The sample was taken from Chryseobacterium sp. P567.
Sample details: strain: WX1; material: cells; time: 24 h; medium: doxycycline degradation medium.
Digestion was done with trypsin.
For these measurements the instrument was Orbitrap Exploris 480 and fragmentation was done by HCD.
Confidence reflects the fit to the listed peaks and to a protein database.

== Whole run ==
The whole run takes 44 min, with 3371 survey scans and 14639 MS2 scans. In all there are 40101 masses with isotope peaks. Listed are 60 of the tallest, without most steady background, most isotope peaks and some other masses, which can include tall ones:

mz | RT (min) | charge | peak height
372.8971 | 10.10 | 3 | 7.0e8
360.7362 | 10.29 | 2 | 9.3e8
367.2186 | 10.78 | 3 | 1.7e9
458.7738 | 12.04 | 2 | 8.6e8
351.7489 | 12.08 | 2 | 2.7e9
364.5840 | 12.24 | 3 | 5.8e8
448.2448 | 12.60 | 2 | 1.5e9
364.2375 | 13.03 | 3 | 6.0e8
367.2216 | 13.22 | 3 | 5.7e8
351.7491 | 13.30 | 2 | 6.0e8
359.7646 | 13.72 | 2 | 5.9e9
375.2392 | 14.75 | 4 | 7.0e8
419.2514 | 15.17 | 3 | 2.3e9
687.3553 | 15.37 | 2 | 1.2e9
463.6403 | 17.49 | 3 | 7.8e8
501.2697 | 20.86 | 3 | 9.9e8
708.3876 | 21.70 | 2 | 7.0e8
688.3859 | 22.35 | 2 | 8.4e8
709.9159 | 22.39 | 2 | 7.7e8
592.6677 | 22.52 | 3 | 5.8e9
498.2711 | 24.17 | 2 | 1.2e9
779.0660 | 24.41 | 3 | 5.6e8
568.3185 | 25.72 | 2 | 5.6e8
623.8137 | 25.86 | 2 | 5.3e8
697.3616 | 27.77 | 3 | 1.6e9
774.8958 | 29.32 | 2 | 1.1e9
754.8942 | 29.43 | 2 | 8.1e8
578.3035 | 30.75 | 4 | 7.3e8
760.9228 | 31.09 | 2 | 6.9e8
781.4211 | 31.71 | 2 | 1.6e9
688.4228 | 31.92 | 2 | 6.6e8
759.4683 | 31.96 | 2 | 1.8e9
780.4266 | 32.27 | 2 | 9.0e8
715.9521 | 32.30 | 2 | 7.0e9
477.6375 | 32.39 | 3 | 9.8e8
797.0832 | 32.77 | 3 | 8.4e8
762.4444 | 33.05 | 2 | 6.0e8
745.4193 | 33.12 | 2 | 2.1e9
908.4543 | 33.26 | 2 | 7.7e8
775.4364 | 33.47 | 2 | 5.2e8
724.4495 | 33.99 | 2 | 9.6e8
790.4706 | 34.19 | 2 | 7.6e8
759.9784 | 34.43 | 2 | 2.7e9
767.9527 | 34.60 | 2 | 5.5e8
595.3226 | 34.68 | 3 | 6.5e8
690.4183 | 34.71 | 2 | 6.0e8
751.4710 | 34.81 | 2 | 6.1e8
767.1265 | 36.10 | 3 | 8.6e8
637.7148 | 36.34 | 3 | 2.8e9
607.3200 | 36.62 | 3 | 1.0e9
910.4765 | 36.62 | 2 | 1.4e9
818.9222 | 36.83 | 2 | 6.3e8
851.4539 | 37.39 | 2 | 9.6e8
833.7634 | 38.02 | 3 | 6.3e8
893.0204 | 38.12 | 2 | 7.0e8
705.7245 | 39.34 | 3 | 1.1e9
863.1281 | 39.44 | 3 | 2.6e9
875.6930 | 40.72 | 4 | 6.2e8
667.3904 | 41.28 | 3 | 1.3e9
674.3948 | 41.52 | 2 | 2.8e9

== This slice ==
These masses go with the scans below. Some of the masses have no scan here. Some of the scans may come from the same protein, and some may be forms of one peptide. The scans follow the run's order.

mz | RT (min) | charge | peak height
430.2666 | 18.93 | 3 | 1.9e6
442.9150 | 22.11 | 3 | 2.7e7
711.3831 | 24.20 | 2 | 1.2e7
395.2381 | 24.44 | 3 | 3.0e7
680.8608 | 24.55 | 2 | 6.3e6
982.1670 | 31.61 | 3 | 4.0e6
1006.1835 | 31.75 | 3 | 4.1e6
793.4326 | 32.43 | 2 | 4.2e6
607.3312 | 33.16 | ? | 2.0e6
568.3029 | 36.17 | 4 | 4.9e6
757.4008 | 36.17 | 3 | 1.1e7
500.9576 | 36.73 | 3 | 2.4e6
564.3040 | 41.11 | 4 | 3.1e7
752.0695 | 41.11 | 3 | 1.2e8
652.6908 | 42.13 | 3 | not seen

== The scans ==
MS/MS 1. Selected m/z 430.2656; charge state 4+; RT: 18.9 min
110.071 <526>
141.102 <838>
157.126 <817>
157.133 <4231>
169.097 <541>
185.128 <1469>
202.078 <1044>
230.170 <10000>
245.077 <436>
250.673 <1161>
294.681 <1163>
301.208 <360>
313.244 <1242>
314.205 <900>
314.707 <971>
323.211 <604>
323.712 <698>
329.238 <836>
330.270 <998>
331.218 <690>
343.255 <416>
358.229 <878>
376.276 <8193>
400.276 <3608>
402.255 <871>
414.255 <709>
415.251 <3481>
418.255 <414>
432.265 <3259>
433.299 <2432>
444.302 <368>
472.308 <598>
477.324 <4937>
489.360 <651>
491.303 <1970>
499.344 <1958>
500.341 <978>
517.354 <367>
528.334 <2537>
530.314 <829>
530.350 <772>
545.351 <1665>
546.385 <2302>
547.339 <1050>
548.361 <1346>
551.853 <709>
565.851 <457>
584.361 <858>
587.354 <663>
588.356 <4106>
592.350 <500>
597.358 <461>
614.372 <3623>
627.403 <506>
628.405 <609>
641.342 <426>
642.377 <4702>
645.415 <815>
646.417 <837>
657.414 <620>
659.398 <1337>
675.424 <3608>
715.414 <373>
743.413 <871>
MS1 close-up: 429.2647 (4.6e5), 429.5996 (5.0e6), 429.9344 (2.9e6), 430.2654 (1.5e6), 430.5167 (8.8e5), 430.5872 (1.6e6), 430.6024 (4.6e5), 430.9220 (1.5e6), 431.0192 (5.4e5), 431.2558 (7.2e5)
Likeliest peptide: (+229.16)-TTLNNK(+229.16)PDK(+229.16)
Posterior probability: 95%
Source protein: DUF4421 domain-containing protein (EU348_14185, A0A411DPH8, Chryseobacterium indologenes)
Peaks accounted for:
whole tag 230.170
y3++ 294.681
b1 331.218
y1 376.276
b2-H2O 414.255
b2 432.265
y2 491.303
a3 517.354
b3 545.351
b6++ 565.851
y6++ 587.354
y3 588.356
b7++ 614.372
b4 659.398

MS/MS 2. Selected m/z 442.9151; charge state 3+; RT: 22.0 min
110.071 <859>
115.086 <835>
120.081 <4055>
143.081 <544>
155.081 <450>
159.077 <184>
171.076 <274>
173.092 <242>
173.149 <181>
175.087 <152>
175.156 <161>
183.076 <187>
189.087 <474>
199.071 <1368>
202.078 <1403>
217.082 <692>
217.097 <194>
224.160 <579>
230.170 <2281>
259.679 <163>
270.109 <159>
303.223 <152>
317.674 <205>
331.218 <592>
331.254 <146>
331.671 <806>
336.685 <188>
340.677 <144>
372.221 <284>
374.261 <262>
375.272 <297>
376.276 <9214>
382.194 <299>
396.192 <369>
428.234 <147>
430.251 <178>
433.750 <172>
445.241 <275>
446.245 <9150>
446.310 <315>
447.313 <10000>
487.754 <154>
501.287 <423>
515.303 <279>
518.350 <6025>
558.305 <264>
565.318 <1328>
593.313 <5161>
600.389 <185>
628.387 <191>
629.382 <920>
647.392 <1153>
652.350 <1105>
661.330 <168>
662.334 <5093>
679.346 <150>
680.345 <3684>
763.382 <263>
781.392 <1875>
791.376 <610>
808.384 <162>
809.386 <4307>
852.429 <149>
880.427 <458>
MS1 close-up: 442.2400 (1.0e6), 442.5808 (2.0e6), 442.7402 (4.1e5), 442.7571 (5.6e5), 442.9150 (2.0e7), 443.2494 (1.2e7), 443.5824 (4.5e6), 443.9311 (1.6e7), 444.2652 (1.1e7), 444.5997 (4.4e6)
Likeliest peptide: unidentified

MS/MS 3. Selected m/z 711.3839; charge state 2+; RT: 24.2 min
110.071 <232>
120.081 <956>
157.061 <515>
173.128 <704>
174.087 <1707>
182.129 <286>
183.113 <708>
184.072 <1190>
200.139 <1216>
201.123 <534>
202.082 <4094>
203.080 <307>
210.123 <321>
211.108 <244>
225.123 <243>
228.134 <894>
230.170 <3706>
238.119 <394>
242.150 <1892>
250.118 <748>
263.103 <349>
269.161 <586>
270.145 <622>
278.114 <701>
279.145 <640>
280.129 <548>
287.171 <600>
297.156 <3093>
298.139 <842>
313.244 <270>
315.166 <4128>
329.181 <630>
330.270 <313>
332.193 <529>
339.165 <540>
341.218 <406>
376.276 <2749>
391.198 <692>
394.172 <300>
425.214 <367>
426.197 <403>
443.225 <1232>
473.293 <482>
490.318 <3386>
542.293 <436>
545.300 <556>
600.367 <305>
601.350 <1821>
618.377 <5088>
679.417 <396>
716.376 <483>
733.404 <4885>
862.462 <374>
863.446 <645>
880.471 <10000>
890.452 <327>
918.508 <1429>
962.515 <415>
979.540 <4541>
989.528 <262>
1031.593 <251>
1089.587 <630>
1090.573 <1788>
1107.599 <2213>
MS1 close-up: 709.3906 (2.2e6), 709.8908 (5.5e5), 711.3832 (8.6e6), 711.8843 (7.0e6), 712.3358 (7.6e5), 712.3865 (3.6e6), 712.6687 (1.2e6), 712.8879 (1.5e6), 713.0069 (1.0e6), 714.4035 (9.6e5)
Likeliest peptide: NSIQVFDQNK(+229.16)
Posterior probability: 99%
Source protein: Uncharacterized protein (EG352_22595, A0A1Z3VYQ7, Chryseobacterium indologenes)
Peaks accounted for:
F immonium 120.081
internal SI-CO 173.128
a2 174.087
internal SI-H2O 183.113
b2-H2O 184.072
internal QV-CO 200.139
internal SI 201.123
b2 202.082
internal QV 228.134
whole tag 230.170
internal IQ 242.150
internal FD 263.103
a3 287.171
b3-H2O 297.156
b3-NH3 298.139
b3 315.166
internal SIQ 329.181
internal IQV 341.218
y1 376.276
b4-H2O 425.214
b4-NH3 426.197
b4 443.225
y2-NH3 473.293
y2 490.318
b5 542.293
y7-H2O++ 545.300
y3-H2O 600.367
y3-NH3 601.350
y3 618.377
y4-NH3 716.376
y4 733.404
y5-H2O 862.462
y5-NH3 863.446
y5 880.471
y6-NH3 962.515
y6 979.540
y7-H2O 1089.587
y7-NH3 1090.573
y7 1107.599

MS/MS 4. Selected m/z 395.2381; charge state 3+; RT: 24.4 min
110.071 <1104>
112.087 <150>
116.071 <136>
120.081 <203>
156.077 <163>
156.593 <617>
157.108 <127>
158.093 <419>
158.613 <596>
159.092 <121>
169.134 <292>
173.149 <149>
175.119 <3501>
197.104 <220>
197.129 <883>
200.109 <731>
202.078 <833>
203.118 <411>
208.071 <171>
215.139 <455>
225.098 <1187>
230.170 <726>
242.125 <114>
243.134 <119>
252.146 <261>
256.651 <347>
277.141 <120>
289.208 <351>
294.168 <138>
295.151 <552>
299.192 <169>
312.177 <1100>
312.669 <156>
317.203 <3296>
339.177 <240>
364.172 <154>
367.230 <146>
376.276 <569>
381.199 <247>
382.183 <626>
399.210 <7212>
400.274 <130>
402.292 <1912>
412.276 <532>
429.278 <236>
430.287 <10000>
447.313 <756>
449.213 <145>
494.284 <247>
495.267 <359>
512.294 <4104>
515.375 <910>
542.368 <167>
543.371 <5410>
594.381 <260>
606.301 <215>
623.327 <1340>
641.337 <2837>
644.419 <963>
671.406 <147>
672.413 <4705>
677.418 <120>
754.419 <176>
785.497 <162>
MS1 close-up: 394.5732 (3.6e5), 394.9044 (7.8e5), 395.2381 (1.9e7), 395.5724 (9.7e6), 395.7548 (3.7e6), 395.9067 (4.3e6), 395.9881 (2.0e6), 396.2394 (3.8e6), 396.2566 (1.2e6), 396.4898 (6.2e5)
Likeliest peptide: (+229.16)-SLLEISHR
Posterior probability: 99%
Source protein: Phosphoserine aminotransferase (serC, A0AAJ1R0B5, Chryseobacterium gambrini)
Peaks accounted for:
H immonium 110.071
R-NH3 immonium 112.087
y2++ 156.593
y1-H2O 157.108
y1-NH3 158.093
y1 175.119
internal SH-CO 197.104
y3++ 200.109
internal LE-CO 215.139
internal SH 225.098
whole tag 230.170
internal LE 243.134
y6+++ 252.146
y4++ 256.651
a1 289.208
y2-H2O 294.168
y2-NH3 295.151
y2 312.177
b1 317.203
y3-H2O 381.199
y3-NH3 382.183
y3 399.210
a2 402.292
b2-H2O 412.276
b2 430.287
y4-H2O 494.284
y4-NH3 495.267
y4 512.294
a3 515.375
b3 543.371
y5-H2O 623.327
y5 641.337
a4 644.419
b4 672.413
y6 754.419
b5 785.497

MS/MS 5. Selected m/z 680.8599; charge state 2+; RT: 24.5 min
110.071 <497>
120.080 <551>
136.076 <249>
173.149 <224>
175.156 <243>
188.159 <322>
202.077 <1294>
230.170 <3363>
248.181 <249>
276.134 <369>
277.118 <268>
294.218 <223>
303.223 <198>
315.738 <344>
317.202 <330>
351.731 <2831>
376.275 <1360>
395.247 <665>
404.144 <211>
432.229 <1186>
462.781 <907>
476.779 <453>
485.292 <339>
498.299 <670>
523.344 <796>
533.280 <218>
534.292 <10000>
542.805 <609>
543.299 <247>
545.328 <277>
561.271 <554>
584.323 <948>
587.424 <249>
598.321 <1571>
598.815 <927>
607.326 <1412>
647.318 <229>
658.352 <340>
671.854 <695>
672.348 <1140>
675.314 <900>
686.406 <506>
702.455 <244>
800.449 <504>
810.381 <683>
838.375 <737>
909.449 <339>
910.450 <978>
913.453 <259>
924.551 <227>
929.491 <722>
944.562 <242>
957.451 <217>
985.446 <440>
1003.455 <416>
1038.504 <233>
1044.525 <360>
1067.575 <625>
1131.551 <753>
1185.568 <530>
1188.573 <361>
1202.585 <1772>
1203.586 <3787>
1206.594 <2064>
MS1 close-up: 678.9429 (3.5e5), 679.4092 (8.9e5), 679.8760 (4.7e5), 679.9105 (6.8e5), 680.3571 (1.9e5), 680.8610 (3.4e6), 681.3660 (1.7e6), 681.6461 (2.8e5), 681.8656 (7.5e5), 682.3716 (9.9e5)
Likeliest peptide: (+229.16)-SDENYFK(+229.16)
Posterior probability: 99%
Source protein: Uncharacterized protein (EU348_00715, A0A411DHD3, Chryseobacterium indologenes)
Peaks accounted for:
F immonium 120.080
Y immonium 136.076
whole tag 230.170
b1 317.202
y1 376.275
b2 432.229
y2 523.344
a3 533.280
b3 561.271
a4 647.318
parent-H2O++ 671.854
parent-NH3++ 672.348
b4 675.314
y3 686.406
y4 800.449
a5 810.381
b5 838.375
y5 929.491
a6 957.451
b6 985.446
y6 1044.525

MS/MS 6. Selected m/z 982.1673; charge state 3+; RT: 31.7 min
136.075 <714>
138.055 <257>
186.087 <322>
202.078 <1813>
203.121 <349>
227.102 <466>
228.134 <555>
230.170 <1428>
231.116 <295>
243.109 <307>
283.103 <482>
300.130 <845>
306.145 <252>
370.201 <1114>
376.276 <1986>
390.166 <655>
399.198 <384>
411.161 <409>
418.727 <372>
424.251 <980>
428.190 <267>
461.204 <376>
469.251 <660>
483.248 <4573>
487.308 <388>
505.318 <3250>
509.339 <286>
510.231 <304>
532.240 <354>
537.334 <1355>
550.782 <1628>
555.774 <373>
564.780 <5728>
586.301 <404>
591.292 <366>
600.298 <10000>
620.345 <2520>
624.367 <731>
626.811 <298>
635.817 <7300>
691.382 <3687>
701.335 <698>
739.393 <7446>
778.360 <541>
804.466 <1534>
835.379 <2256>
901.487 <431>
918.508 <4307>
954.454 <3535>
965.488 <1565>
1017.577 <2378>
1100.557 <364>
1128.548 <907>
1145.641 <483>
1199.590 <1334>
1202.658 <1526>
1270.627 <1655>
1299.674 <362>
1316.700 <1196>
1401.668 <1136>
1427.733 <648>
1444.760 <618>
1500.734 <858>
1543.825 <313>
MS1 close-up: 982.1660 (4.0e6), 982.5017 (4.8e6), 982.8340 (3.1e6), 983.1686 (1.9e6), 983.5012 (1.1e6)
Likeliest peptide: (+229.16)-GHISDPEYAAMVQNGQVNLADEK(+229.16)
Posterior probability: 99%
Source protein: DUF4421 domain-containing protein (EU348_14185, A0A411DPH8, Chryseobacterium indologenes)
Peaks accounted for:
Y immonium 136.075
internal GQ 186.087
internal MV-CO 203.121
internal PE 227.102
internal VQ 228.134
whole tag 230.170
internal MV 231.116
internal QN 243.109
internal QNG 300.130
internal YAA 306.145
b5++ 370.201
y1 376.276
internal PEY 390.166
internal VQNG 399.198
b6++ 418.727
b2 424.251
internal QNGQ 428.190
internal PEYA 461.204
b7++ 483.248
y2-H2O 487.308
y2 505.318
a3 509.339
internal PEYAA 532.240
b3 537.334
b8-H2O++ 555.774
b8++ 564.780
b9-H2O++ 591.292
b9++ 600.298
y3 620.345
b4 624.367
b10-H2O++ 626.811
b10++ 635.817
y4 691.382
b11++ 701.335
b5 739.393
y5 804.466
y6-NH3 901.487
y6 918.508
b7 965.488
y7 1017.577
a8 1100.557
b8 1128.548
y8 1145.641
b9 1199.590
y9 1202.658
b10 1270.627
y10-NH3 1299.674
y10 1316.700
b11 1401.668
y11-NH3 1427.733
y11 1444.760
b12 1500.734
y12 1543.825

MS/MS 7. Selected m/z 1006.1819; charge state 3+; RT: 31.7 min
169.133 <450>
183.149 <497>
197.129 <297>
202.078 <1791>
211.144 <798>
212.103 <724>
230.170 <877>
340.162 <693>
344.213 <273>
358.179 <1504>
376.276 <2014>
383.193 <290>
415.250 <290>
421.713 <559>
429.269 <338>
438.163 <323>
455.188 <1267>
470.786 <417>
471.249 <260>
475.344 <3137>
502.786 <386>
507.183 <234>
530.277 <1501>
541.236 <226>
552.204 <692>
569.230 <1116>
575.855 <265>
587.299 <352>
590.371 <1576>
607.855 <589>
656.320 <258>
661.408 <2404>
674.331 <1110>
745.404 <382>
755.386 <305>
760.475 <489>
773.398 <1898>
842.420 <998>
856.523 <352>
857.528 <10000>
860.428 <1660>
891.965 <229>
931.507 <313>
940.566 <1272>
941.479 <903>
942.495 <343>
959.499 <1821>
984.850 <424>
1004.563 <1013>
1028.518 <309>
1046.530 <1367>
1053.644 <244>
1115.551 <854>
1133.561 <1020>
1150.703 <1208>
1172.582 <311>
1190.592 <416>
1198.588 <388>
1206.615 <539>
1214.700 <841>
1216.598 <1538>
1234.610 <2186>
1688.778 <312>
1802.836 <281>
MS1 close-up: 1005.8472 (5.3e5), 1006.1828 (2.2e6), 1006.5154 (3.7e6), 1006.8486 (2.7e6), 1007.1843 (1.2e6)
Likeliest peptide: (+229.16)-NADGSVSVSSTPNQDNPLM(+15.99)PVADVK(+229.16)
Posterior probability: 99%
Source protein: Superoxide dismutase (EU348_17635, A0A411DRE6, Chryseobacterium indologenes)
Peaks accounted for:
internal PV-CO 169.133
internal PL-CO 183.149
internal PV 197.129
internal PL 211.144
internal PN 212.103
whole tag 230.170
internal PNQ 340.162
b1 344.213
internal PLM(+15.99) 358.179
y1 376.276
internal PVAD 383.193
b2 415.250
y6++ 429.269
internal PNQD 455.188
y7-CH4SO++ 470.786
y2 475.344
y7++ 502.786
b3 530.277
internal PNQDN 569.230
y9-CH4SO++ 575.855
b4 587.299
y3 590.371
y9++ 607.855
b5-H2O 656.320
y4 661.408
b5 674.331
a6 745.404
b6-H2O 755.386
y5 760.475
b6 773.398
b7-H2O 842.420
y6 857.528
b7 860.428
y14++ 891.965
a8 931.507
y7-CH4SO 940.566
y15++ 942.495
b8 959.499
parent-CH4SO+++ 984.850
y7 1004.563
b9-H2O 1028.518
b9 1046.530
y8-CH4SO 1053.644
b10-H2O 1115.551
b10 1133.561
y9-CH4SO 1150.703
y21-H2O++ 1206.615
y9 1214.700
b11-H2O 1216.598
b11 1234.610
b15 1688.778
b16 1802.836

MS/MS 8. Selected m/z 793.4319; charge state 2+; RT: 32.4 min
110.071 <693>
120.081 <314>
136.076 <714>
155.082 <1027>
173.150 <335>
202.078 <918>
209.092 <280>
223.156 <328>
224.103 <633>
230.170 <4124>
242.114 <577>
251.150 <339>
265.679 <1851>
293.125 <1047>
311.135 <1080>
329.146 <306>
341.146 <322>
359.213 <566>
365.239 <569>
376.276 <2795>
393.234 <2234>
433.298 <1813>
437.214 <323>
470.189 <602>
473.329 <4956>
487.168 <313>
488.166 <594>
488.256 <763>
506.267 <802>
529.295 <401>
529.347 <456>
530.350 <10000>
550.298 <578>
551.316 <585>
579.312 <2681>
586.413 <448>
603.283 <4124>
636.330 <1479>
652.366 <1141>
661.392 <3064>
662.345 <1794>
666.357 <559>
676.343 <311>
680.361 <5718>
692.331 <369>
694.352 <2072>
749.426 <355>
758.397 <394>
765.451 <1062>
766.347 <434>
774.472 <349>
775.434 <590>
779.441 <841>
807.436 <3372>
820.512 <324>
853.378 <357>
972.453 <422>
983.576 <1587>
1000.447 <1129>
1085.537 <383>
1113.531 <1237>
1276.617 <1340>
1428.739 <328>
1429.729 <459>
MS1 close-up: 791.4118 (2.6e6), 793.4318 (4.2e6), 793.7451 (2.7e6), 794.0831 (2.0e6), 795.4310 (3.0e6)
Likeliest peptide: (+229.16)-EEN(+0.98)YSFIPK(+229.16)
Posterior probability: 99%
Source protein: Phosphoserine aminotransferase (serC, A0AAJ1R0B5, Chryseobacterium gambrini)
Peaks accounted for:
F immonium 120.081
Y immonium 136.076
whole tag 230.170
b1 359.213
y1 376.276
y2 473.329
b2 488.256
y3 586.413
b3 603.283
b4 766.347
y5 820.512
b5 853.378
a6 972.453
y6 983.576
b6 1000.447
a7 1085.537
b7 1113.531

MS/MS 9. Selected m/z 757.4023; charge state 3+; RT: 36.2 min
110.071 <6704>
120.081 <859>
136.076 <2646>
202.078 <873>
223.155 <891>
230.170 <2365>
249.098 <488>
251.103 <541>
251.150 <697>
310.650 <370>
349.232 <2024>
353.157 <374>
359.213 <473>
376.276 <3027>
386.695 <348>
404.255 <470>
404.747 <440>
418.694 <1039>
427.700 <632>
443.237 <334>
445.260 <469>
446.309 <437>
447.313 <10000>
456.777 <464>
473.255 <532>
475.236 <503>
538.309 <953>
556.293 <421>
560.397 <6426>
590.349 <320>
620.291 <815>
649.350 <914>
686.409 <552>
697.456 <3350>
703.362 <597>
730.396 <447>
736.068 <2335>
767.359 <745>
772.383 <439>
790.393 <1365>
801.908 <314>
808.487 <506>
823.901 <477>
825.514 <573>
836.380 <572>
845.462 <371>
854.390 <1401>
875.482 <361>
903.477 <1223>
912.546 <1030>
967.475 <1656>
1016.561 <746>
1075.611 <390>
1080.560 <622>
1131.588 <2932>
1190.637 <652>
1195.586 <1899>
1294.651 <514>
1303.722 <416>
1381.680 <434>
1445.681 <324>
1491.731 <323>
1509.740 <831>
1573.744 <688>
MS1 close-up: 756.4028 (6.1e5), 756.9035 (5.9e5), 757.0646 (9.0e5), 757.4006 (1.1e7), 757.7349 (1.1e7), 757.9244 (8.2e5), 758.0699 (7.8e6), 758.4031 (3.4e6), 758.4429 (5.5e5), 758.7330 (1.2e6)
Likeliest peptide: (+229.16)-ENM(+15.99)FSILDYAQHISK(+229.16)
Posterior probability: 99%
Source protein: Phosphoserine aminotransferase (serC, A0AAJ1R0B5, Chryseobacterium gambrini)
Peaks accounted for:
H immonium 110.071
F immonium 120.081
Y immonium 136.076
y2-H2O++ 223.155
whole tag 230.170
b1 359.213
y1 376.276
a2 445.260
y6++ 456.777
b2 473.255
y7++ 538.309
b3-CH4SO 556.293
b3 620.291
b4-CH4SO 703.362
parent-CH4SO+++ 736.068
b4 767.359
b5-CH4SO 790.393
b5-H2O 836.380
b5 854.390
b6-CH4SO 903.477
y6 912.546
b6 967.475
b7-CH4SO 1016.561
y7 1075.611
b7 1080.560
b8-CH4SO 1131.588
y8 1190.637
b8 1195.586
b9-CH4SO 1294.651
y9 1303.722

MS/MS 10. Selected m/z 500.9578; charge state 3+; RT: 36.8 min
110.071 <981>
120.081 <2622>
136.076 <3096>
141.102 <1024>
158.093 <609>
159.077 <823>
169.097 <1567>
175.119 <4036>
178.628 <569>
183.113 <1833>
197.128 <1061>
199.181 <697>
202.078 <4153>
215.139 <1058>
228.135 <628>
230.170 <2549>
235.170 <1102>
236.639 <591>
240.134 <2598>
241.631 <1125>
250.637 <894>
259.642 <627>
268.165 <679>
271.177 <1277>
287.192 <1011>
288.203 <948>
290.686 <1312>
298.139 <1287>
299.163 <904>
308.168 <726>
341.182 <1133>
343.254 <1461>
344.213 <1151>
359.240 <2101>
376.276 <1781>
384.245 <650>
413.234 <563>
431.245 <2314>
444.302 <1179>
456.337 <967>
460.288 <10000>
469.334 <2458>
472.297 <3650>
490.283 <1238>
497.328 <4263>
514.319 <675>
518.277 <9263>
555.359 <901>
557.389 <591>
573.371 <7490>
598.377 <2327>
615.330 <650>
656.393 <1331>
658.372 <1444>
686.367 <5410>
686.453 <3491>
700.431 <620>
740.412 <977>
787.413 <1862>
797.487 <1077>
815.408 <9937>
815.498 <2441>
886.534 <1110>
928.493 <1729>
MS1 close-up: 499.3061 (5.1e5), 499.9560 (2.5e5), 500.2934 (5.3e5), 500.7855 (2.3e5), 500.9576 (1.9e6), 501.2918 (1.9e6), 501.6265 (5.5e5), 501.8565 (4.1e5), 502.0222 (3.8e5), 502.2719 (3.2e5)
Likeliest peptide: (+229.16)-NSSPAELLTAIR
Posterior probability: 99%
Source protein: Response regulator transcription factor (EU348_02975, A0A411DIT1, Chryseobacterium indologenes)
Peaks accounted for:
internal PA-CO 141.102
y1-NH3 158.093
internal PA 169.097
y1 175.119
internal LT-H2O 197.128
internal LT 215.139
whole tag 230.170
y2-NH3 271.177
y5++ 287.192
y2 288.203
internal PAE 298.139
b1 344.213
y3 359.240
b2-H2O 413.234
b2 431.245
y4 460.288
a3 490.283
b3 518.277
y5-H2O 555.359
y5 573.371
b4 615.330
a5 658.372
b5 686.367
y6 686.453
a6 787.413
y7-H2O 797.487
b6 815.408
y7 815.498
y8 886.534
b7 928.493

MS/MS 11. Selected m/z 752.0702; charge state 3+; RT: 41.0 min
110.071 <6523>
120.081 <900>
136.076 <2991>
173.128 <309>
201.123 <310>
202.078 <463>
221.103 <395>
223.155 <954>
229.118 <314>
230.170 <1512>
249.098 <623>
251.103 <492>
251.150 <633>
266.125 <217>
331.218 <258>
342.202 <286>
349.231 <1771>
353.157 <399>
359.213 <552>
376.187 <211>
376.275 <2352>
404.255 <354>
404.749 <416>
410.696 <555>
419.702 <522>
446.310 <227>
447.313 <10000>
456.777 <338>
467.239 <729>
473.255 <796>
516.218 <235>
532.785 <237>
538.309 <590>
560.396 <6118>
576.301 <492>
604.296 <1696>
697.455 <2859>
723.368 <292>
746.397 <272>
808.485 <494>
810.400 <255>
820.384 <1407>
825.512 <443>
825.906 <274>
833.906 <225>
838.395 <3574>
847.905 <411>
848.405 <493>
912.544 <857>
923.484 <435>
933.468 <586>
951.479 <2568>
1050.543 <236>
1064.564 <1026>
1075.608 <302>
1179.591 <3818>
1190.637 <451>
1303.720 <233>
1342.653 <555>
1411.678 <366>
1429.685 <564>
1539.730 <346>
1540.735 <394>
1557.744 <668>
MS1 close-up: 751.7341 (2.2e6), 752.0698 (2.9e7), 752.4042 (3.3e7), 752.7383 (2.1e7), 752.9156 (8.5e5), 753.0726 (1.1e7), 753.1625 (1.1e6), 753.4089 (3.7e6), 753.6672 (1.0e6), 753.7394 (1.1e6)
Against scan 9, this peptide measures about 16.00 Da lighter. Recurring here: scan 9's b2, y1, y6, y6++, y7, y7++, y8 and y9. Shifted by that mass: that scan's b3 to 604.296, b5 to 838.395, b6 to 951.479, b7 to 1064.564, b8 to 1179.591.
Likeliest peptide: (+229.16)-ENMFSILDYAQHISK(+229.16)
Posterior probability: 99%
Source protein: Phosphoserine aminotransferase (serC, A0AAJ1R0B5, Chryseobacterium gambrini)
Peaks accounted for:
H immonium 110.071
F immonium 120.081
Y immonium 136.076
internal SI-CO 173.128
internal SI 201.123
y2-H2O++ 223.155
internal LD 229.118
whole tag 230.170
internal HI 251.150
internal QH 266.125
a1 331.218
internal ILD 342.202
b1 359.213
y1 376.275
y6++ 456.777
b2 473.255
y7++ 538.309
a3 576.301
b3 604.296
parent-NH3+++ 746.397
a5 810.400
b5-H2O 820.384
b5 838.395
y6 912.544
a6 923.484
b6-H2O 933.468
b6 951.479
b7 1064.564
y7 1075.608
b8 1179.591
y8 1190.637
y9 1303.720
b9 1342.653

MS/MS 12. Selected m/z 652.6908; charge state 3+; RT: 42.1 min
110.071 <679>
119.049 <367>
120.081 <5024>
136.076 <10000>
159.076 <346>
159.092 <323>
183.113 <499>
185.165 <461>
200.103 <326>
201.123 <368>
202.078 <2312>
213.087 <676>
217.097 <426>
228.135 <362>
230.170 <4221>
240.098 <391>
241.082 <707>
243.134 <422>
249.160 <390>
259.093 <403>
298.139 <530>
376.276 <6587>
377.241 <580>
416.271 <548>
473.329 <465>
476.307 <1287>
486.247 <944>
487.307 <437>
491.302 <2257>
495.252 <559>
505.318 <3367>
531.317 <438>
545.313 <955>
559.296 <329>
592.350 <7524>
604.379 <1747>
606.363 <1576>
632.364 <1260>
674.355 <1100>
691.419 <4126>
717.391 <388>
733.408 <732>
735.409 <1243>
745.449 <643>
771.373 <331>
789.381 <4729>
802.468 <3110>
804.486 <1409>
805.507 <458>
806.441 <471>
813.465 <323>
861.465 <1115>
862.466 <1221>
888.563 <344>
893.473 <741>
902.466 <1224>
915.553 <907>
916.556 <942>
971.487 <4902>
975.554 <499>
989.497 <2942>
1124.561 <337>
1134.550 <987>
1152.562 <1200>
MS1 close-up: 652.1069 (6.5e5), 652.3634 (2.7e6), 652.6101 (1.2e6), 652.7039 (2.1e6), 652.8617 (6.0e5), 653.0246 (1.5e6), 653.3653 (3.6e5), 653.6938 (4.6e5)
Likeliest peptide: (+229.16)-SVEEDLSYLVSEK(+229.16)
Posterior probability: 99%
Source protein: DUF4421 domain-containing protein (EU348_14185, A0A411DPH8, Chryseobacterium indologenes)
Peaks accounted for:
Y immonium 136.076
internal LS-H2O 183.113
internal LS 201.123
whole tag 230.170
internal EE-H2O 241.082
internal EE 259.093
y1 376.276
b2 416.271
y2-H2O 487.307
y2 505.318
b3 545.313
y3 592.350
b4 674.355
y4 691.419
b5-H2O 771.373
b5 789.381
b6 902.466
b7-H2O 971.487
b7 989.497
a8 1124.561
b8-H2O 1134.550
b8 1152.562

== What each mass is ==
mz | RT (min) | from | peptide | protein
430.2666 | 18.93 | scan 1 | (+229.16)-TTLNNK(+229.16)PDK(+229.16) | DUF4421 domain-containing protein (A0A411DPH8)
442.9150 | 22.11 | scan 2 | unlabelled | -
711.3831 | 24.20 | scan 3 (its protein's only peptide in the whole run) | NSIQVFDQNK(+229.16) | Uncharacterized protein (A0A1Z3VYQ7) (rests on one peptide)
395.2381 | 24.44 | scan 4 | (+229.16)-SLLEISHR | serC
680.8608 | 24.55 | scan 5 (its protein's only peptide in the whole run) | (+229.16)-SDENYFK(+229.16) | Uncharacterized protein (A0A411DHD3) (rests on one peptide)
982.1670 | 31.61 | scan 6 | (+229.16)-GHISDPEYAAMVQNGQVNLADEK(+229.16) | DUF4421 domain-containing protein (A0A411DPH8)
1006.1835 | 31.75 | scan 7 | (+229.16)-NADGSVSVSSTPNQDNPLM(+15.99)PVADVK(+229.16) | Superoxide dismutase (A0A411DRE6)
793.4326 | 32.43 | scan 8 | (+229.16)-EEN(+0.98)YSFIPK(+229.16) | serC
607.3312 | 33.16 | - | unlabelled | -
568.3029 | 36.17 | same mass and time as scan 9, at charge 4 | (+229.16)-ENM(+15.99)FSILDYAQHISK(+229.16) | serC
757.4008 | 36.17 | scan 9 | (+229.16)-ENM(+15.99)FSILDYAQHISK(+229.16) | serC
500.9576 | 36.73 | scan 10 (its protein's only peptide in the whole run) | (+229.16)-NSSPAELLTAIR | Response regulator transcription factor (A0A411DIT1) (rests on one peptide)
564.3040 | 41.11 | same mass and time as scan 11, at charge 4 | (+229.16)-ENMFSILDYAQHISK(+229.16) | serC
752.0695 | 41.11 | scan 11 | (+229.16)-ENMFSILDYAQHISK(+229.16) | serC
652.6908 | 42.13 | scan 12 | (+229.16)-SVEEDLSYLVSEK(+229.16) | DUF4421 domain-containing protein (A0A411DPH8)

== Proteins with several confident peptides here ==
- Scans 1, 6 and 12: 3 peptides of DUF4421 domain-containing protein (EU348_14185, A0A411DPH8, Chryseobacterium indologenes). These scans cover residues 30-42, 151-173 and 271-279 of its 303 residues.
- Scans 4, 8, 9 and 11: 3 peptides of Phosphoserine aminotransferase (serC, A0AAJ1R0B5, Chryseobacterium gambrini). These scans cover residues 35-42, 124-132 and 216-230 of its 354 residues.